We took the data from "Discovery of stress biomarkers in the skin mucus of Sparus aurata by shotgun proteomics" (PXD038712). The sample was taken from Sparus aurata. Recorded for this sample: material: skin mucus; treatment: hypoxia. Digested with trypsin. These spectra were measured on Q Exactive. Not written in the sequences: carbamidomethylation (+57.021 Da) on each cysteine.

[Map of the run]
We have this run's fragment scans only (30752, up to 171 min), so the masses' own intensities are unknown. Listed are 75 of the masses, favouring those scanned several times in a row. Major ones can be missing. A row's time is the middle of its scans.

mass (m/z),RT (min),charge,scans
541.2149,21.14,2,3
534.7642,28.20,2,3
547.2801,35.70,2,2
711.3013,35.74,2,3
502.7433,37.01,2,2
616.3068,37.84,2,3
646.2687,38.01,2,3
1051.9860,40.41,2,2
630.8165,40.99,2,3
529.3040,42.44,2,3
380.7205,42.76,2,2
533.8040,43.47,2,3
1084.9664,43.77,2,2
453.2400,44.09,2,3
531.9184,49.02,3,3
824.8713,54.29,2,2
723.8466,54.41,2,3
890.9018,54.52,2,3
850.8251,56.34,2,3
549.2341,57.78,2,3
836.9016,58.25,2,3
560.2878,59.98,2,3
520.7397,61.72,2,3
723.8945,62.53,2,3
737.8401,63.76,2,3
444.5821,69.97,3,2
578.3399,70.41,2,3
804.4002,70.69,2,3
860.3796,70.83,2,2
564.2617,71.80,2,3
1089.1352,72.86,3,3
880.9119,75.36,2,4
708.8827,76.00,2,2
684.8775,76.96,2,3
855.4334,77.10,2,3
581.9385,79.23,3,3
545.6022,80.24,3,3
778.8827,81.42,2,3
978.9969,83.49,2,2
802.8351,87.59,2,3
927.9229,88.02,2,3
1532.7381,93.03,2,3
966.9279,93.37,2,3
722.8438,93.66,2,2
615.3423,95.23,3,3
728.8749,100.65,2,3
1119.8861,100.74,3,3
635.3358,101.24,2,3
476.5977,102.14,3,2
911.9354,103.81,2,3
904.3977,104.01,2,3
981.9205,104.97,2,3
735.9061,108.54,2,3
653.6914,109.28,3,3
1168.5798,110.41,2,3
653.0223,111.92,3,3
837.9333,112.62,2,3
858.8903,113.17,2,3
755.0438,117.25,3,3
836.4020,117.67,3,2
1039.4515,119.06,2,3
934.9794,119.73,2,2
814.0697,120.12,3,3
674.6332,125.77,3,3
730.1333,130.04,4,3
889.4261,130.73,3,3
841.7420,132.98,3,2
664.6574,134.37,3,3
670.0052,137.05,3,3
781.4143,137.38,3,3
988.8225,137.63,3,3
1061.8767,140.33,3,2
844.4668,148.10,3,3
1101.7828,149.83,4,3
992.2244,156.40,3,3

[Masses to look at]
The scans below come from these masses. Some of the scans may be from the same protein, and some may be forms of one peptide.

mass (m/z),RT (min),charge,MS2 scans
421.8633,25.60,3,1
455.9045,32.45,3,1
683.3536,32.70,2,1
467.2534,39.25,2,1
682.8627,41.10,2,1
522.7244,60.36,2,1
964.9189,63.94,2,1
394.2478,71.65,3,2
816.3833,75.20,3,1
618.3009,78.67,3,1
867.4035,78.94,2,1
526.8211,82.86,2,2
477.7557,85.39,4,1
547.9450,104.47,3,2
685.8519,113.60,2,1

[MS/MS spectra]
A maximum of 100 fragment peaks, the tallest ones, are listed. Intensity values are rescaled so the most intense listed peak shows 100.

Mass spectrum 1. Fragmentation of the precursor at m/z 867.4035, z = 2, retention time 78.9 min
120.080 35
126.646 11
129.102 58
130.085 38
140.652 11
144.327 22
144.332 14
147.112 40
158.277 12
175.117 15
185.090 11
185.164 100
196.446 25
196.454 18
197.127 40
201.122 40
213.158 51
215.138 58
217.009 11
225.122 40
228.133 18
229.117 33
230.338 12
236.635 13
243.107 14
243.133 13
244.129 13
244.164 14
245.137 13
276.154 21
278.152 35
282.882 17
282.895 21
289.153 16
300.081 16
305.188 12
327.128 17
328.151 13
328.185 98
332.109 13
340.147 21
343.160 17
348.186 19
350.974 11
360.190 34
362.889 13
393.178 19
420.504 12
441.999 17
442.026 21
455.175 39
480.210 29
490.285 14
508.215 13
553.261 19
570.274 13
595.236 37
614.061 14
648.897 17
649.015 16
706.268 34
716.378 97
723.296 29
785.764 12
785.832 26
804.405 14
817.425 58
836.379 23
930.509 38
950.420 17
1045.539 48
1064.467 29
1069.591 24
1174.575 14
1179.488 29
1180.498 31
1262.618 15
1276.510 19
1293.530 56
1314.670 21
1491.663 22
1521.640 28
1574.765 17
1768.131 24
Candidate sequences:
* EIDDSEDITPETLEK, 99%
From: Sterile alpha motif domain-containing protein 9-like (LOC115590502, A0A671XD47)
Fragment ions: 129.102 [y1-H2O], 130.085 [y1-NH3], 147.112 [y1], 215.138 [a2], 225.122 [b2-H2O], 243.133 [b2], 276.154 [y2], 328.151 [int. TPE], 332.109 [int. DSE], 340.147 [b3-H2O], 455.175 [b4-H2O], 490.285 [y4], 570.274 [int. PETLE], 716.378 [y6], 817.425 [y7], 930.509 [y8], 1045.539 [y9], 1174.575 [y10], 1491.663 [y13]

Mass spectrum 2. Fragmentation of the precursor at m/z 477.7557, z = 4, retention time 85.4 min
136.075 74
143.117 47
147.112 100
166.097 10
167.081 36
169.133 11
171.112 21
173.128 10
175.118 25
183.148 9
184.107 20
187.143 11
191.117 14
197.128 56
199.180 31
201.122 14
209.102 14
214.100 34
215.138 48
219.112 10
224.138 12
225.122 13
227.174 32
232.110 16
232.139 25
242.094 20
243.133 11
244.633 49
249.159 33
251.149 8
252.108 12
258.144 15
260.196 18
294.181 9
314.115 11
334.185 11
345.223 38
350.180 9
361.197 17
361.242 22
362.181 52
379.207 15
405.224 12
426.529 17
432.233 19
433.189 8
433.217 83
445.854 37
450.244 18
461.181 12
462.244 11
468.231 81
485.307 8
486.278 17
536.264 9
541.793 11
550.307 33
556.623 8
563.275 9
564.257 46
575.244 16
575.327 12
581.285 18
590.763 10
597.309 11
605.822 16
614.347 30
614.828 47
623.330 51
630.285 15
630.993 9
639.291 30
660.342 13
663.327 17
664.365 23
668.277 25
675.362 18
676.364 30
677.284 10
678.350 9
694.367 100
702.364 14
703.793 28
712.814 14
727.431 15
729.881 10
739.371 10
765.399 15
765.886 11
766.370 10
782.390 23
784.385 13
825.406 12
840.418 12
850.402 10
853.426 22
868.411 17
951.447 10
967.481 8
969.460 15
Candidate sequences:
* QLHAMVEQLRPEDTIK, 99%
From: protein-serine/threonine phosphatase (SSH3, A0A671WYH6)
Fragment ions: 147.112 [y1], 224.138 [b2-H2O], 225.122 [b2-NH3], 260.196 [y2], 361.197 [b3-H2O], 361.242 [y3], 362.181 [b3-NH3], 379.207 [b3], 432.233 [b4-H2O], 433.217 [b4-NH3], 450.244 [b4], 486.278 [y8^2+], 541.793 [y9-NH3^2+], 550.307 [y9^2+], 563.275 [b5-H2O], 564.257 [b5-NH3], 581.285 [b5], 605.822 [y10-H2O^2+], 614.828 [y10^2+], 663.327 [b6-NH3], 664.365 [y11^2+], 702.364 [y6], 729.881 [y12^2+], 765.399 [y13^2+]

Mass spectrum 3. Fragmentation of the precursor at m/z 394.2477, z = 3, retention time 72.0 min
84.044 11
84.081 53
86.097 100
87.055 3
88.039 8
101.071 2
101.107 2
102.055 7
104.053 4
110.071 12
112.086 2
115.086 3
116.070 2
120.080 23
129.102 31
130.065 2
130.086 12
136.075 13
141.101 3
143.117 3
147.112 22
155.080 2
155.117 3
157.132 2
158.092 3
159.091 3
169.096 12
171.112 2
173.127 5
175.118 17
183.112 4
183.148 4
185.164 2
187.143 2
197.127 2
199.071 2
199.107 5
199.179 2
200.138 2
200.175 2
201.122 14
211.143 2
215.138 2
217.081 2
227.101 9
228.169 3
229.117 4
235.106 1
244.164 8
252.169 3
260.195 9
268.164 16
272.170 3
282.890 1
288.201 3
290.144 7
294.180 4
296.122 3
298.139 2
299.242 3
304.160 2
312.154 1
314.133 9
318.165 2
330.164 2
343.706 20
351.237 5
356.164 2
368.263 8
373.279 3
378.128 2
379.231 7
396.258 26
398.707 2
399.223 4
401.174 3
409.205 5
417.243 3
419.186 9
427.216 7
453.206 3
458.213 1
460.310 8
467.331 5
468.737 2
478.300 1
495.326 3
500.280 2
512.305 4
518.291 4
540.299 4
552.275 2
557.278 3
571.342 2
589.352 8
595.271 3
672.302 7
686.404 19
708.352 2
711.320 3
Candidate sequences:
* KVPAVPESLLK, 99%
From: Large ribosomal subunit protein uL30 (RPL7, A0A671XS97)
Fragment ions: 84.044 [imm(E-H2O)], 84.081 [imm(K-NH3)], 86.097 [imm(L/I)], 101.107 [a1], 102.055 [imm(E)], 129.102 [y1-H2O], 130.086 [y1-NH3], 147.112 [y1], 187.143 [y3^2+], 200.175 [a2], 211.143 [b2-NH3], 228.169 [b2], 260.195 [y2], 268.164 [int. VPA], 296.122 [int. PES-H2O], 312.154 [int. ESL-H2O], 314.133 [int. PES], 330.164 [int. ESL], 343.706 [y6^2+], 368.263 [a4], 373.279 [y3], 379.231 [b4-NH3], 396.258 [b4], 427.216 [int. PESL], 460.310 [y4], 467.331 [a5], 478.300 [b5-NH3], 495.326 [b5], 540.299 [int. PESLL], 571.342 [y5-H2O], 589.352 [y5], 686.404 [y6]

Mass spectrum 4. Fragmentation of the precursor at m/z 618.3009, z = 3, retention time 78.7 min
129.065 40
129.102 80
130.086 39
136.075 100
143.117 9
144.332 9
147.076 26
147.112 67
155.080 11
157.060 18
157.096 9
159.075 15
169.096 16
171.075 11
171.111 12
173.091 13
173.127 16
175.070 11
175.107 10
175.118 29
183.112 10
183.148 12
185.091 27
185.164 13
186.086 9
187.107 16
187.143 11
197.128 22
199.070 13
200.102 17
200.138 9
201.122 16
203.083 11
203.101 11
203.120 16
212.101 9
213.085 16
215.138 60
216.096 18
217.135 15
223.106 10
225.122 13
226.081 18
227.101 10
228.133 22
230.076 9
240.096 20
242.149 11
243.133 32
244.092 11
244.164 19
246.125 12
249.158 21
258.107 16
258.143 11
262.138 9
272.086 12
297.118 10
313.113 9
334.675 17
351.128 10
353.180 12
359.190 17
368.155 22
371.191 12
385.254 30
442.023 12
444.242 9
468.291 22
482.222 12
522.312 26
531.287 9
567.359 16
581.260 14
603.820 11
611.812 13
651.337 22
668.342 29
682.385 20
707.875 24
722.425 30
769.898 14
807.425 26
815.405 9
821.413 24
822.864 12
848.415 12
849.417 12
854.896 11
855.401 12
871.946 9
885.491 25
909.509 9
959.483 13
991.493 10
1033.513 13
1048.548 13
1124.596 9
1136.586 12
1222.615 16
Candidate sequences:
* SSDNGAVSSYYSLHPLR, 99%
From: Ig-like domain-containing protein (nectin4a, A0A671U6F7)
Fragment ions: 136.075 [imm(Y)], 147.076 [a2], 157.060 [b2-H2O], 175.070 [b2], 175.118 [y1], 272.086 [b3-H2O], 385.254 [y3], 522.312 [y4], 611.812 [y10^2+], 722.425 [y6], 885.491 [y7], 1048.548 [y8], 1222.615 [y10]

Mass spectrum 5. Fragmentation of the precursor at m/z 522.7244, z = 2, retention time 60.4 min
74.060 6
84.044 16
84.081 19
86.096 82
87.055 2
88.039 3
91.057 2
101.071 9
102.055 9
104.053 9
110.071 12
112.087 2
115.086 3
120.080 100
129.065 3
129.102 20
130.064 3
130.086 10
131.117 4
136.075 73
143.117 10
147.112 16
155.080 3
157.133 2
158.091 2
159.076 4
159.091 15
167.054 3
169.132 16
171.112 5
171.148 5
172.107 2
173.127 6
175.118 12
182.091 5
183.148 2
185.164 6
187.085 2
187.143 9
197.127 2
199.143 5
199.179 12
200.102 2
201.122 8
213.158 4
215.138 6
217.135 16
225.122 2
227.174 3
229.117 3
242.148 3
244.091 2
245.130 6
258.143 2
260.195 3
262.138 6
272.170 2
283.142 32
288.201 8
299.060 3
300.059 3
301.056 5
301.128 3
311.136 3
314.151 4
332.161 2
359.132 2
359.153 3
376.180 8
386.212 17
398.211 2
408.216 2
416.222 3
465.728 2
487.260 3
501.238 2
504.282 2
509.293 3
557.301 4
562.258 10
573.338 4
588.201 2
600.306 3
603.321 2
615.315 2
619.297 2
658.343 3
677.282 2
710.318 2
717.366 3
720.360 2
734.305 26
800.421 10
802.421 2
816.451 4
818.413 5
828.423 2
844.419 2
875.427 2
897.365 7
Candidate sequences:
* FYGDWNDK, 99%
From: Obg-like ATPase 1 (LOC115597645, A0A671YQK5)
Fragment ions: 84.081 [imm(K-NH3)], 87.055 [imm(N)], 88.039 [imm(D)], 120.080 [imm(F)], 129.102 [y1-H2O], 130.086 [y1-NH3], 136.075 [imm(Y)], 147.112 [y1], 159.091 [imm(W)], 262.138 [y2], 283.142 [a2], 311.136 [b2], 359.132 [int. GDW], 359.153 [y3-NH3], 376.180 [y3], 562.258 [y4], 677.282 [y5], 734.305 [y6], 897.365 [y7]

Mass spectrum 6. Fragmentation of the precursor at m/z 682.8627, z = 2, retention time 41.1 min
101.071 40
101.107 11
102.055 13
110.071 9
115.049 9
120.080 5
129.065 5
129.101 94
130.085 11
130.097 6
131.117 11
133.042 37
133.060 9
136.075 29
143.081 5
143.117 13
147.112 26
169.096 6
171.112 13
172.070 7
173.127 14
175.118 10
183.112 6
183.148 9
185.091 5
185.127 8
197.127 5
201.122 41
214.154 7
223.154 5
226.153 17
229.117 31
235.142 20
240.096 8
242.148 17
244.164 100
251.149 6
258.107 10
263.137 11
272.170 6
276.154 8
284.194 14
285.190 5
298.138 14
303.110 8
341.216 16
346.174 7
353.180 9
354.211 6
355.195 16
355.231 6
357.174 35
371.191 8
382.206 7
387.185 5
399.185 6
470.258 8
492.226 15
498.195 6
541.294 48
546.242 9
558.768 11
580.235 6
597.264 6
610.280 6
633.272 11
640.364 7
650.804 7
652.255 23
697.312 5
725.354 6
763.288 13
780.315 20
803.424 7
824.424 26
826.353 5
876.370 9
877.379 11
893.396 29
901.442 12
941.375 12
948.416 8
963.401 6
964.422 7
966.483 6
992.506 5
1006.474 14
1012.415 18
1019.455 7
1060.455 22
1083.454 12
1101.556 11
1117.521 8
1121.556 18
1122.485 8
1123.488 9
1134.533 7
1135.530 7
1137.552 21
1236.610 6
Candidate sequences:
* KVGNYYVPAEPK, 99%
From: Large ribosomal subunit protein uL30 (RPL7, A0A671XS97)
Fragment ions: 101.107 [a1], 102.055 [imm(E)], 129.101 [y1-H2O], 130.085 [y1-NH3], 136.075 [imm(Y)], 147.112 [y1], 226.153 [y2-H2O], 244.164 [y2], 285.190 [b3], 298.138 [int. PAE], 355.195 [y3-H2O], 382.206 [b4-NH3], 498.195 [int. GNYY], 541.294 [y5], 640.364 [y6], 725.354 [b6], 803.424 [y7], 824.424 [b7], 966.483 [y8], 992.506 [b9], 1121.556 [b10], 1137.552 [y10], 1236.610 [y11]
Looks chimeric with: VEQLLQCSEEK/2 at m/z 681.83, with 229.117 [b2], 276.154 [y2], 357.174 [b3], 470.258 [b4], 492.226 [y4], 652.255 [y5], 780.315 [y6], 893.396 [y7], 1006.474 [y8], 1134.533 [y9]

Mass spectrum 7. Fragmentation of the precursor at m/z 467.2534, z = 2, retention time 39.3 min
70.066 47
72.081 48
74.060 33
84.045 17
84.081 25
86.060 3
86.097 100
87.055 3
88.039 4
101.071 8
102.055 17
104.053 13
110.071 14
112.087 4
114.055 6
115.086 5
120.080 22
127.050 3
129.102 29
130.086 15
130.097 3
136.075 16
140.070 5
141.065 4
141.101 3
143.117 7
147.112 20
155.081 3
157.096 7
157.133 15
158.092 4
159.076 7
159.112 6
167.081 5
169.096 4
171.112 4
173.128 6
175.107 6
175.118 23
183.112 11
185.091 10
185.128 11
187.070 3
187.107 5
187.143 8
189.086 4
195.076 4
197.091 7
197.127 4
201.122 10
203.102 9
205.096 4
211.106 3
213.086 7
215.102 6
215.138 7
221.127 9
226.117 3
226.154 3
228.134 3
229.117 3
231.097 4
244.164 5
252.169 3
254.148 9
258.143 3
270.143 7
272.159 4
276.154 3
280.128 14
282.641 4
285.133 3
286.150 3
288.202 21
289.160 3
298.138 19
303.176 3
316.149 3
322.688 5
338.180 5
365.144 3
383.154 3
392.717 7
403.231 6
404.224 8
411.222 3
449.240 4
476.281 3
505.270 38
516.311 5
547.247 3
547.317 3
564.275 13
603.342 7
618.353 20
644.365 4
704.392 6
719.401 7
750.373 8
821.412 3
Candidate sequences:
* (ac)-ATTITTQR, 99%
From: Toll interacting protein (TOLLIP, A0A671UBH9)
Fragment ions: 74.060 [imm(T)], 84.045 [imm(Q-NH3)], 86.060 [a1], 86.097 [imm(L/I)], 101.071 [imm(Q)], 112.087 [imm(R-NH3)], 114.055 [b1], 158.092 [y1-NH3], 175.118 [y1], 187.107 [a2], 197.091 [b2-H2O], 215.102 [b2], 286.150 [y2-NH3], 298.138 [b3-H2O], 303.176 [y2], 316.149 [b3], 404.224 [y3], 411.222 [b4-H2O], 505.270 [y4], 618.353 [y5], 719.401 [y6]

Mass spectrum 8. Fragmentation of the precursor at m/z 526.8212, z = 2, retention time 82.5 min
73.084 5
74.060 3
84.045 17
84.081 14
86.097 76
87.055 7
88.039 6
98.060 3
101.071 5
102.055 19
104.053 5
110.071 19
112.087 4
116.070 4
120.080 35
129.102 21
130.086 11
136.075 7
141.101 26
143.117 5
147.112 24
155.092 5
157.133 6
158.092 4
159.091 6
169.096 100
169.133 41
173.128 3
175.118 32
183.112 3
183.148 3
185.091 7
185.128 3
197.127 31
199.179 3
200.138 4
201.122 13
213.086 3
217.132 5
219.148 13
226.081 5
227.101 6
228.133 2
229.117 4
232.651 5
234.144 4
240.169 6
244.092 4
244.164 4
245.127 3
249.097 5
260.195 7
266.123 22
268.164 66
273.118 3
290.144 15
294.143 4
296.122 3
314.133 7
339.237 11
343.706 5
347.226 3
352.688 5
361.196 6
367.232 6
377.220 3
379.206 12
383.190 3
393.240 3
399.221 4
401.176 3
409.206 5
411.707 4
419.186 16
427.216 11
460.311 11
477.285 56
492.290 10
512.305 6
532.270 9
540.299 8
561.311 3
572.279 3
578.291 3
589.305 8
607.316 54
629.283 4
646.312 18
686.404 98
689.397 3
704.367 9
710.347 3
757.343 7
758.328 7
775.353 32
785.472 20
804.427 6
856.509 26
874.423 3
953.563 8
Relative to scan 3, the neutral mass is about 128.09 Da lighter. Recurring here: scan 3's y1, y2, y4, y6 and y6^2+. Moved by the same mass: that scan's b4 to 268.164 (b3 here), b5 to 367.232 (b4 here).
Candidate sequences:
* VPAVPESLLK, 99%
From: Large ribosomal subunit protein uL30 (RPL7, A0A671XS97)
Fragment ions: 84.045 [imm(E-H2O)], 84.081 [imm(K-NH3)], 86.097 [imm(L/I)], 102.055 [imm(E)], 129.102 [y1-H2O], 130.086 [y1-NH3], 147.112 [y1], 169.133 [a2], 197.127 [b2], 240.169 [a3], 260.195 [y2], 268.164 [b3], 296.122 [int. PES-H2O], 314.133 [int. PES], 339.237 [a4], 343.706 [y6^2+], 367.232 [b4], 393.240 [y7^2+], 427.216 [int. PESL], 460.311 [y4], 477.285 [y9^2+], 540.299 [int. PESLL], 686.404 [y6], 785.472 [y7], 856.509 [y8], 953.563 [y9]

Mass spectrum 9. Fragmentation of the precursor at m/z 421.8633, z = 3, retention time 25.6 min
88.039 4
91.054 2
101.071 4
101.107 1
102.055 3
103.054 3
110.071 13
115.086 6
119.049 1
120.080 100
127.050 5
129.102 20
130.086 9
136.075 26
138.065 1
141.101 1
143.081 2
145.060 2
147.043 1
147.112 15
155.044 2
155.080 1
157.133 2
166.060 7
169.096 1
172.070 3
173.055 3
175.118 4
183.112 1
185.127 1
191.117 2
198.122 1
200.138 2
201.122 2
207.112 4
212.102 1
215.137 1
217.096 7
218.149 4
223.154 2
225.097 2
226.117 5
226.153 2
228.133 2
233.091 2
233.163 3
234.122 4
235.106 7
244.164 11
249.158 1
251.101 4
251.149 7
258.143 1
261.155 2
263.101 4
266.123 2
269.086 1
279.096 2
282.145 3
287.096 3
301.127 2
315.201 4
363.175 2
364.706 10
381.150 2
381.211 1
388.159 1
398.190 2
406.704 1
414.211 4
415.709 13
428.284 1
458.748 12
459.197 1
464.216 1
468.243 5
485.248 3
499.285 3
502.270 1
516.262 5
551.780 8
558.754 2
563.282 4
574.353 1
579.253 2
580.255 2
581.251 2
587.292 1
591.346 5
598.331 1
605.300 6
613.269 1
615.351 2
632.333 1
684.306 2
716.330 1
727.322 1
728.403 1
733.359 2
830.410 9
Candidate sequences:
* FDGNPQHSYAK, 99%
From: Cysteine--tRNA ligase, cytoplasmic (CARS1, A0A671X7Q2)
Fragment ions: 88.039 [imm(D)], 101.071 [imm(Q)], 101.107 [imm(K)], 110.071 [imm(H)], 120.080 [imm(F)], 129.102 [y1-H2O], 130.086 [y1-NH3], 136.075 [imm(Y)], 145.060 [int. DG-CO], 147.112 [y1], 172.070 [int. GN], 173.055 [int. DG], 198.122 [int. PQ-CO], 200.138 [y2-H2O], 201.122 [y2-NH3], 212.102 [int. NP], 218.149 [y2], 225.097 [int. HS], 226.117 [int. PQ], 233.091 [int. SY-H2O], 235.106 [a2], 251.101 [int. SY], 263.101 [b2], 266.123 [int. QH], 287.096 [int. DGN], 363.175 [int. PQH], 381.211 [y3], 388.159 [int. HSY], 406.704 [y7-H2O^2+], 415.709 [y7^2+], 459.197 [int. HSYA], 464.216 [y8-NH3^2+], 468.243 [y4], 558.754 [y10^2+], 587.292 [y5-H2O], 605.300 [y5], 613.269 [int. PQHSY], 684.306 [int. PQHSYA], 716.330 [y6-NH3], 733.359 [y6], 830.410 [y7]

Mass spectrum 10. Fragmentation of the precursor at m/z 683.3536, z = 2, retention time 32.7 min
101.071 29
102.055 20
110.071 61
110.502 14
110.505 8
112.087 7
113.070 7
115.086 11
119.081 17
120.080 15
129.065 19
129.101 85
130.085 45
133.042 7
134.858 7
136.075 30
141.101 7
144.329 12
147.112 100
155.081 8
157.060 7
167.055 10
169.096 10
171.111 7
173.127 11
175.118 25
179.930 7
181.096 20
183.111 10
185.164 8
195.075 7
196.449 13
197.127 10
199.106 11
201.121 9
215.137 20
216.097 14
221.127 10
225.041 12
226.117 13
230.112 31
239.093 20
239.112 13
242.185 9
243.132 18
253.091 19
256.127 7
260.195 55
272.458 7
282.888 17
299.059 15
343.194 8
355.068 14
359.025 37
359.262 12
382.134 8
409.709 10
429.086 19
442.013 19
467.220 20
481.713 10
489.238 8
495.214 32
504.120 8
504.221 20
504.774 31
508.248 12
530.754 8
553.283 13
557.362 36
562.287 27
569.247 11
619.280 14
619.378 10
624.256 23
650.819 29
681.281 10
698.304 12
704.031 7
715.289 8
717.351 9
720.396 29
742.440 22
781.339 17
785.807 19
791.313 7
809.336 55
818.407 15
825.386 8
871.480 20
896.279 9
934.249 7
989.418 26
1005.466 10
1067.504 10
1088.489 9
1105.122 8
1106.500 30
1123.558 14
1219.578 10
Candidate sequences:
* LEDHEGQPTVLK, 99%
From: Cysteine--tRNA ligase, cytoplasmic (CARS1, A0A671X7Q2)
Fragment ions: 101.071 [imm(Q)], 102.055 [imm(E)], 110.071 [imm(H)], 129.101 [y1-H2O], 130.085 [y1-NH3], 147.112 [y1], 215.137 [a2], 242.185 [y2-H2O], 243.132 [b2], 260.195 [y2], 359.262 [y3], 382.134 [int. EDH], 467.220 [a4], 495.214 [b4], 504.221 [b9^2+], 504.774 [y9^2+], 553.283 [y10-H2O^2+], 557.362 [y5], 562.287 [y10^2+], 624.256 [b5], 681.281 [b6], 742.440 [y7], 781.339 [a7], 809.336 [b7], 871.480 [y8], 989.418 [b9-H2O], 1088.489 [b10-H2O], 1106.500 [b10], 1123.558 [y10], 1219.578 [b11]

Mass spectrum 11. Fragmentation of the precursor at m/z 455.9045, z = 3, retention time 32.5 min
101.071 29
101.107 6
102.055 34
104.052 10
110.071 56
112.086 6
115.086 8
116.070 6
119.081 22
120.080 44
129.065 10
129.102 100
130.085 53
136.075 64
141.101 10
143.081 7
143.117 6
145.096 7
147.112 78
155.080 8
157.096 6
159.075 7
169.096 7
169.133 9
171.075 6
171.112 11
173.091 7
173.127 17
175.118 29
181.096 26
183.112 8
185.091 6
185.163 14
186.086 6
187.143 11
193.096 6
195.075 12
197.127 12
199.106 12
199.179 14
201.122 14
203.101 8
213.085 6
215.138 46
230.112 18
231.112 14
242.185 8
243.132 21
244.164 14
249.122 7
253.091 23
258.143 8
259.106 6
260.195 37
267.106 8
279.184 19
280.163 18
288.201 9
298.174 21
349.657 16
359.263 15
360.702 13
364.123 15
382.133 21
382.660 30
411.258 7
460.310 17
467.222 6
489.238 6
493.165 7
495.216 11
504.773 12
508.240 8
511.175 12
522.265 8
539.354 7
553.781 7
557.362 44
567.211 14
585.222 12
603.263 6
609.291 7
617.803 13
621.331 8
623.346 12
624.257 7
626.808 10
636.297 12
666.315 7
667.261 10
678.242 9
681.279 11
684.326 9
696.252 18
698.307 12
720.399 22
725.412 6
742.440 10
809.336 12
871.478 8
The same neutral mass as scan 10, at another charge and at about the same time. The peaks in common include that scan's b7, y1, y2, y3, y5, y7, y8 and y9^2+.
Candidate sequences:
* LEDHEGQPTVLK, 99%
From: Cysteine--tRNA ligase, cytoplasmic (CARS1, A0A671X7Q2)
Fragment ions: 101.071 [imm(Q)], 101.107 [imm(K)], 102.055 [imm(E)], 110.071 [imm(H)], 129.102 [y1-H2O], 130.085 [y1-NH3], 147.112 [y1], 215.138 [a2], 242.185 [y2-H2O], 243.132 [b2], 260.195 [y2], 279.184 [y5^2+], 280.163 [int. PTV-H2O], 298.174 [int. PTV], 359.263 [y3], 364.123 [int. EDH-H2O], 382.133 [int. EDH], 411.258 [int. PTVL], 460.310 [y4], 467.222 [a4], 495.216 [b4], 504.773 [y9^2+], 511.175 [int. EDHE], 539.354 [y5-H2O], 557.362 [y5], 617.803 [y11-H2O^2+], 624.257 [b5], 626.808 [y11^2+], 681.279 [b6], 725.412 [y7-NH3], 742.440 [y7], 809.336 [b7], 871.478 [y8]

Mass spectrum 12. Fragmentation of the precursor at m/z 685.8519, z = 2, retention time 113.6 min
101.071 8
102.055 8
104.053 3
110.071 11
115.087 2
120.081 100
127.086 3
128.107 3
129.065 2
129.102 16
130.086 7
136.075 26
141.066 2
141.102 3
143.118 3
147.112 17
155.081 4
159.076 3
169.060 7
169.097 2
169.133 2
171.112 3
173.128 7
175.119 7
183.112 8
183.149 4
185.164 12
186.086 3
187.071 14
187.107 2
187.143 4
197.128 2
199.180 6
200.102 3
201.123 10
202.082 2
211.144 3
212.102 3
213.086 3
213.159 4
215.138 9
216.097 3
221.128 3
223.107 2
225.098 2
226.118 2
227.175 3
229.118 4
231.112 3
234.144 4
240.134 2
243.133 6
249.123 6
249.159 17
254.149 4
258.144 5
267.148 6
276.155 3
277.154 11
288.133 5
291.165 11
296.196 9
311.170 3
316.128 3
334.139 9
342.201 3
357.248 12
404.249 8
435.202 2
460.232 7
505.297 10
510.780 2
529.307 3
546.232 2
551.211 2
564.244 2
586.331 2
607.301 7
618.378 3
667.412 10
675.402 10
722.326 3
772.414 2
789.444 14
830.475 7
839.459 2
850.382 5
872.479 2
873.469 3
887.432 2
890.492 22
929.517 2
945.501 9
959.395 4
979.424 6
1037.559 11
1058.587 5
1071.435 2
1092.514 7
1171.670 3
Candidate sequences:
* EGFFTNGLTLGSK, 99%
From: Profilin (pfn2, A0A671Z4F9)
Fragment ions: 102.055 [a1], 120.081 [imm(F)], 129.102 [y1-H2O], 130.086 [y1-NH3], 143.118 [int. GL-CO], 147.112 [y1], 159.076 [a2], 169.060 [b2-H2O], 171.112 [int. GL], 187.071 [b2], 187.143 [int. LT-CO], 197.128 [int. LT-H2O], 215.138 [int. LT], 216.097 [int. TN], 221.128 [int. FT-CO], 231.112 [int. FT-H2O], 234.144 [y2], 240.134 [int. LGS-H2O], 249.123 [int. FT], 258.144 [int. LGS], 291.165 [y3], 316.128 [b3-H2O], 334.139 [b3], 404.249 [y4], 505.297 [y5], 564.244 [b5-H2O], 618.378 [y6], 675.402 [y7], 772.414 [y8-NH3], 789.444 [y8], 872.479 [y9-H2O], 873.469 [y9-NH3], 890.492 [y9], 1037.559 [y10]

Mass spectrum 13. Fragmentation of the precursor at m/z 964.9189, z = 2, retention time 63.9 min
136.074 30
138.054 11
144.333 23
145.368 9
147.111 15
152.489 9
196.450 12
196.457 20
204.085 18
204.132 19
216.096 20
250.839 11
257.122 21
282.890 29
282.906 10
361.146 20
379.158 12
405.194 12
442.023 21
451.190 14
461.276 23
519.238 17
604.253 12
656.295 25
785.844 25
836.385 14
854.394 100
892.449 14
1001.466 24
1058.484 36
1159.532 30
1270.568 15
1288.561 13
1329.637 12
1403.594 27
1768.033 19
Candidate sequences:
* YSQFDETGFPTHDAEGK, 99%
From: Cysteine--tRNA ligase, cytoplasmic (CARS1, A0A671X7Q2)
Fragment ions: 136.074 [imm(Y)], 147.111 [y1], 204.132 [y2], 216.096 [int. SQ], 361.146 [b3-H2O], 379.158 [b3], 451.190 [int. PTHD], 519.238 [y5], 656.295 [y6], 836.385 [y8-H2O], 854.394 [y8], 1001.466 [y9], 1058.484 [y10], 1159.532 [y11], 1270.568 [y12-H2O], 1288.561 [y12], 1403.594 [y13]

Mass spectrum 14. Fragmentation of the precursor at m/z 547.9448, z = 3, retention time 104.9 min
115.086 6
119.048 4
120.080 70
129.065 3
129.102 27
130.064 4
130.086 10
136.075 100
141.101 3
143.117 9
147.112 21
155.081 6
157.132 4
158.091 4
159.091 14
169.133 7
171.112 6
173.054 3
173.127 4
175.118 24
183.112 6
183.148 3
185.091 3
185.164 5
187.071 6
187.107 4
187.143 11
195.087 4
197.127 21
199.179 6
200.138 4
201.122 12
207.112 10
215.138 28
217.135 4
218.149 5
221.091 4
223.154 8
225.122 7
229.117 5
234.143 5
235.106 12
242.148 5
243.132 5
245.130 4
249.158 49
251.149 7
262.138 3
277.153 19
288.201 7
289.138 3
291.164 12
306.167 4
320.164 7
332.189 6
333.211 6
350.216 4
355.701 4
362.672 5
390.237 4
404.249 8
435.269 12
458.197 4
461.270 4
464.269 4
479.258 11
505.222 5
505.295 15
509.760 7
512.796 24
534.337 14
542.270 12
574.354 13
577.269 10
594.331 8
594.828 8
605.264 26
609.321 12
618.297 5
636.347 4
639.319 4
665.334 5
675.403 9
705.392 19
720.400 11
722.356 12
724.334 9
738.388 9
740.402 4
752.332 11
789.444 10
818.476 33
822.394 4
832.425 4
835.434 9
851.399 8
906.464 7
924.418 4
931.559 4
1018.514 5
Compared with scan 12, the neutral mass is about 271.12 Da heavier. The peaks in common include that scan's y1, y2, y3, y4, y5, y7 and y8. Shifted by that mass: scan 12's b2 to 458.197 (b4 here), b3 to 605.264 (b5 here).
Candidate sequences:
* DREGFFTNGLTLGSK, 99%
From: Profilin (pfn2, A0A671Z4F9)
Fragment ions: 120.080 [imm(F)], 129.102 [y1-H2O], 130.086 [y1-NH3], 147.112 [y1], 221.091 [b4-NH3^2+], 234.143 [y2], 291.164 [y3], 404.249 [y4], 458.197 [b4], 505.295 [y5], 542.270 [precursor-NH3^3+], 577.269 [a5], 605.264 [b5], 675.403 [y7], 724.334 [a6], 752.332 [b6], 789.444 [y8]

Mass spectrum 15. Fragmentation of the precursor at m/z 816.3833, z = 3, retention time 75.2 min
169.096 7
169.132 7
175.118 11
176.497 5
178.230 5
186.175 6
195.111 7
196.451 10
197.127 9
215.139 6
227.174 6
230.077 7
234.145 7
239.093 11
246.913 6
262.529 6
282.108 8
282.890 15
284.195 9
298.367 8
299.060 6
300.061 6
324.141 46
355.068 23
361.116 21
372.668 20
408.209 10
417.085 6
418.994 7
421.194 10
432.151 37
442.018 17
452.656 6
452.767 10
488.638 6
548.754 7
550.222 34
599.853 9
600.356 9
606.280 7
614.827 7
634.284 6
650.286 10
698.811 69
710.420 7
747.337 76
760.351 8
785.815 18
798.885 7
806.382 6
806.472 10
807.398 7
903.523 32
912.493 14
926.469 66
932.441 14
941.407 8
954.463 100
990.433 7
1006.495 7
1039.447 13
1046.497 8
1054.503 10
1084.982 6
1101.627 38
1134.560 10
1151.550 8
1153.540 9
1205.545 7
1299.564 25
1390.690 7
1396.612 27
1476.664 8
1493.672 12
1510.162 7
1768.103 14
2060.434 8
Candidate sequences:
* RDDYPPPLPPPYSDNESVSSSK, 90%
From: Lipolysis stimulated lipoprotein receptor (lsr, A0A671Y9D8)
Fragment ions: 195.111 [int. PP], 230.077 [int. DN], 234.145 [y2], 324.141 [b5^2+], 372.668 [b6^2+], 408.209 [y4], 421.194 [b7^2+], 550.222 [b4], 650.286 [y12^2+], 698.811 [y13^2+], 747.337 [y14^2+], 926.469 [a8], 954.463 [b8], 1039.447 [y10], 1299.564 [y12], 1396.612 [y13], 1493.672 [y14]

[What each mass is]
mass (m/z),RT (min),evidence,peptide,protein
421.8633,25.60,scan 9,FDGNPQHSYAK,CARS1
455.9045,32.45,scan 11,LEDHEGQPTVLK,CARS1
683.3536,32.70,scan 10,LEDHEGQPTVLK,CARS1
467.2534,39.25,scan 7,(ac)-ATTITTQR,TOLLIP
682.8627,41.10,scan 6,KVGNYYVPAEPK,RPL7
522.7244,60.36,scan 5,FYGDWNDK,Obg-like ATPase 1 (A0A671YQK5)
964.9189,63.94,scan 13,YSQFDETGFPTHDAEGK,CARS1
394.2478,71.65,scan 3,KVPAVPESLLK,RPL7
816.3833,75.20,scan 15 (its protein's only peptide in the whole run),RDDYPPPLPPPYSDNESVSSSK,lsr (rests on one peptide)
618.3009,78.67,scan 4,SSDNGAVSSYYSLHPLR,nectin4a
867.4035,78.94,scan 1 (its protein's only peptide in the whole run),EIDDSEDITPETLEK,Sterile alpha motif domain-containing protein 9-like (A0A671XD47) (rests on one peptide)
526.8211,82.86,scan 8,VPAVPESLLK,RPL7
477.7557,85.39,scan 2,QLHAMVEQLRPEDTIK,SSH3
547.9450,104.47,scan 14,DREGFFTNGLTLGSK,pfn2
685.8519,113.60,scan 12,EGFFTNGLTLGSK,pfn2

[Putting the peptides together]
- Scans 3, 6 and 8: 3 peptides of Large ribosomal subunit protein uL30 (RPL7, A0A671XS97). These scans cover residues 10-20 and 77-88 of its 248 residues.
- Scans 9, 10, 11 and 13: 3 peptides of Cysteine--tRNA ligase, cytoplasmic (CARS1, A0A671X7Q2). These scans cover residues 362-372, 714-725 and 784-800 of its 832 residues.
- Scans 12 and 14: 2 peptides of Profilin (pfn2, A0A671Z4F9). These scans cover residues 54-68 of its 139 residues.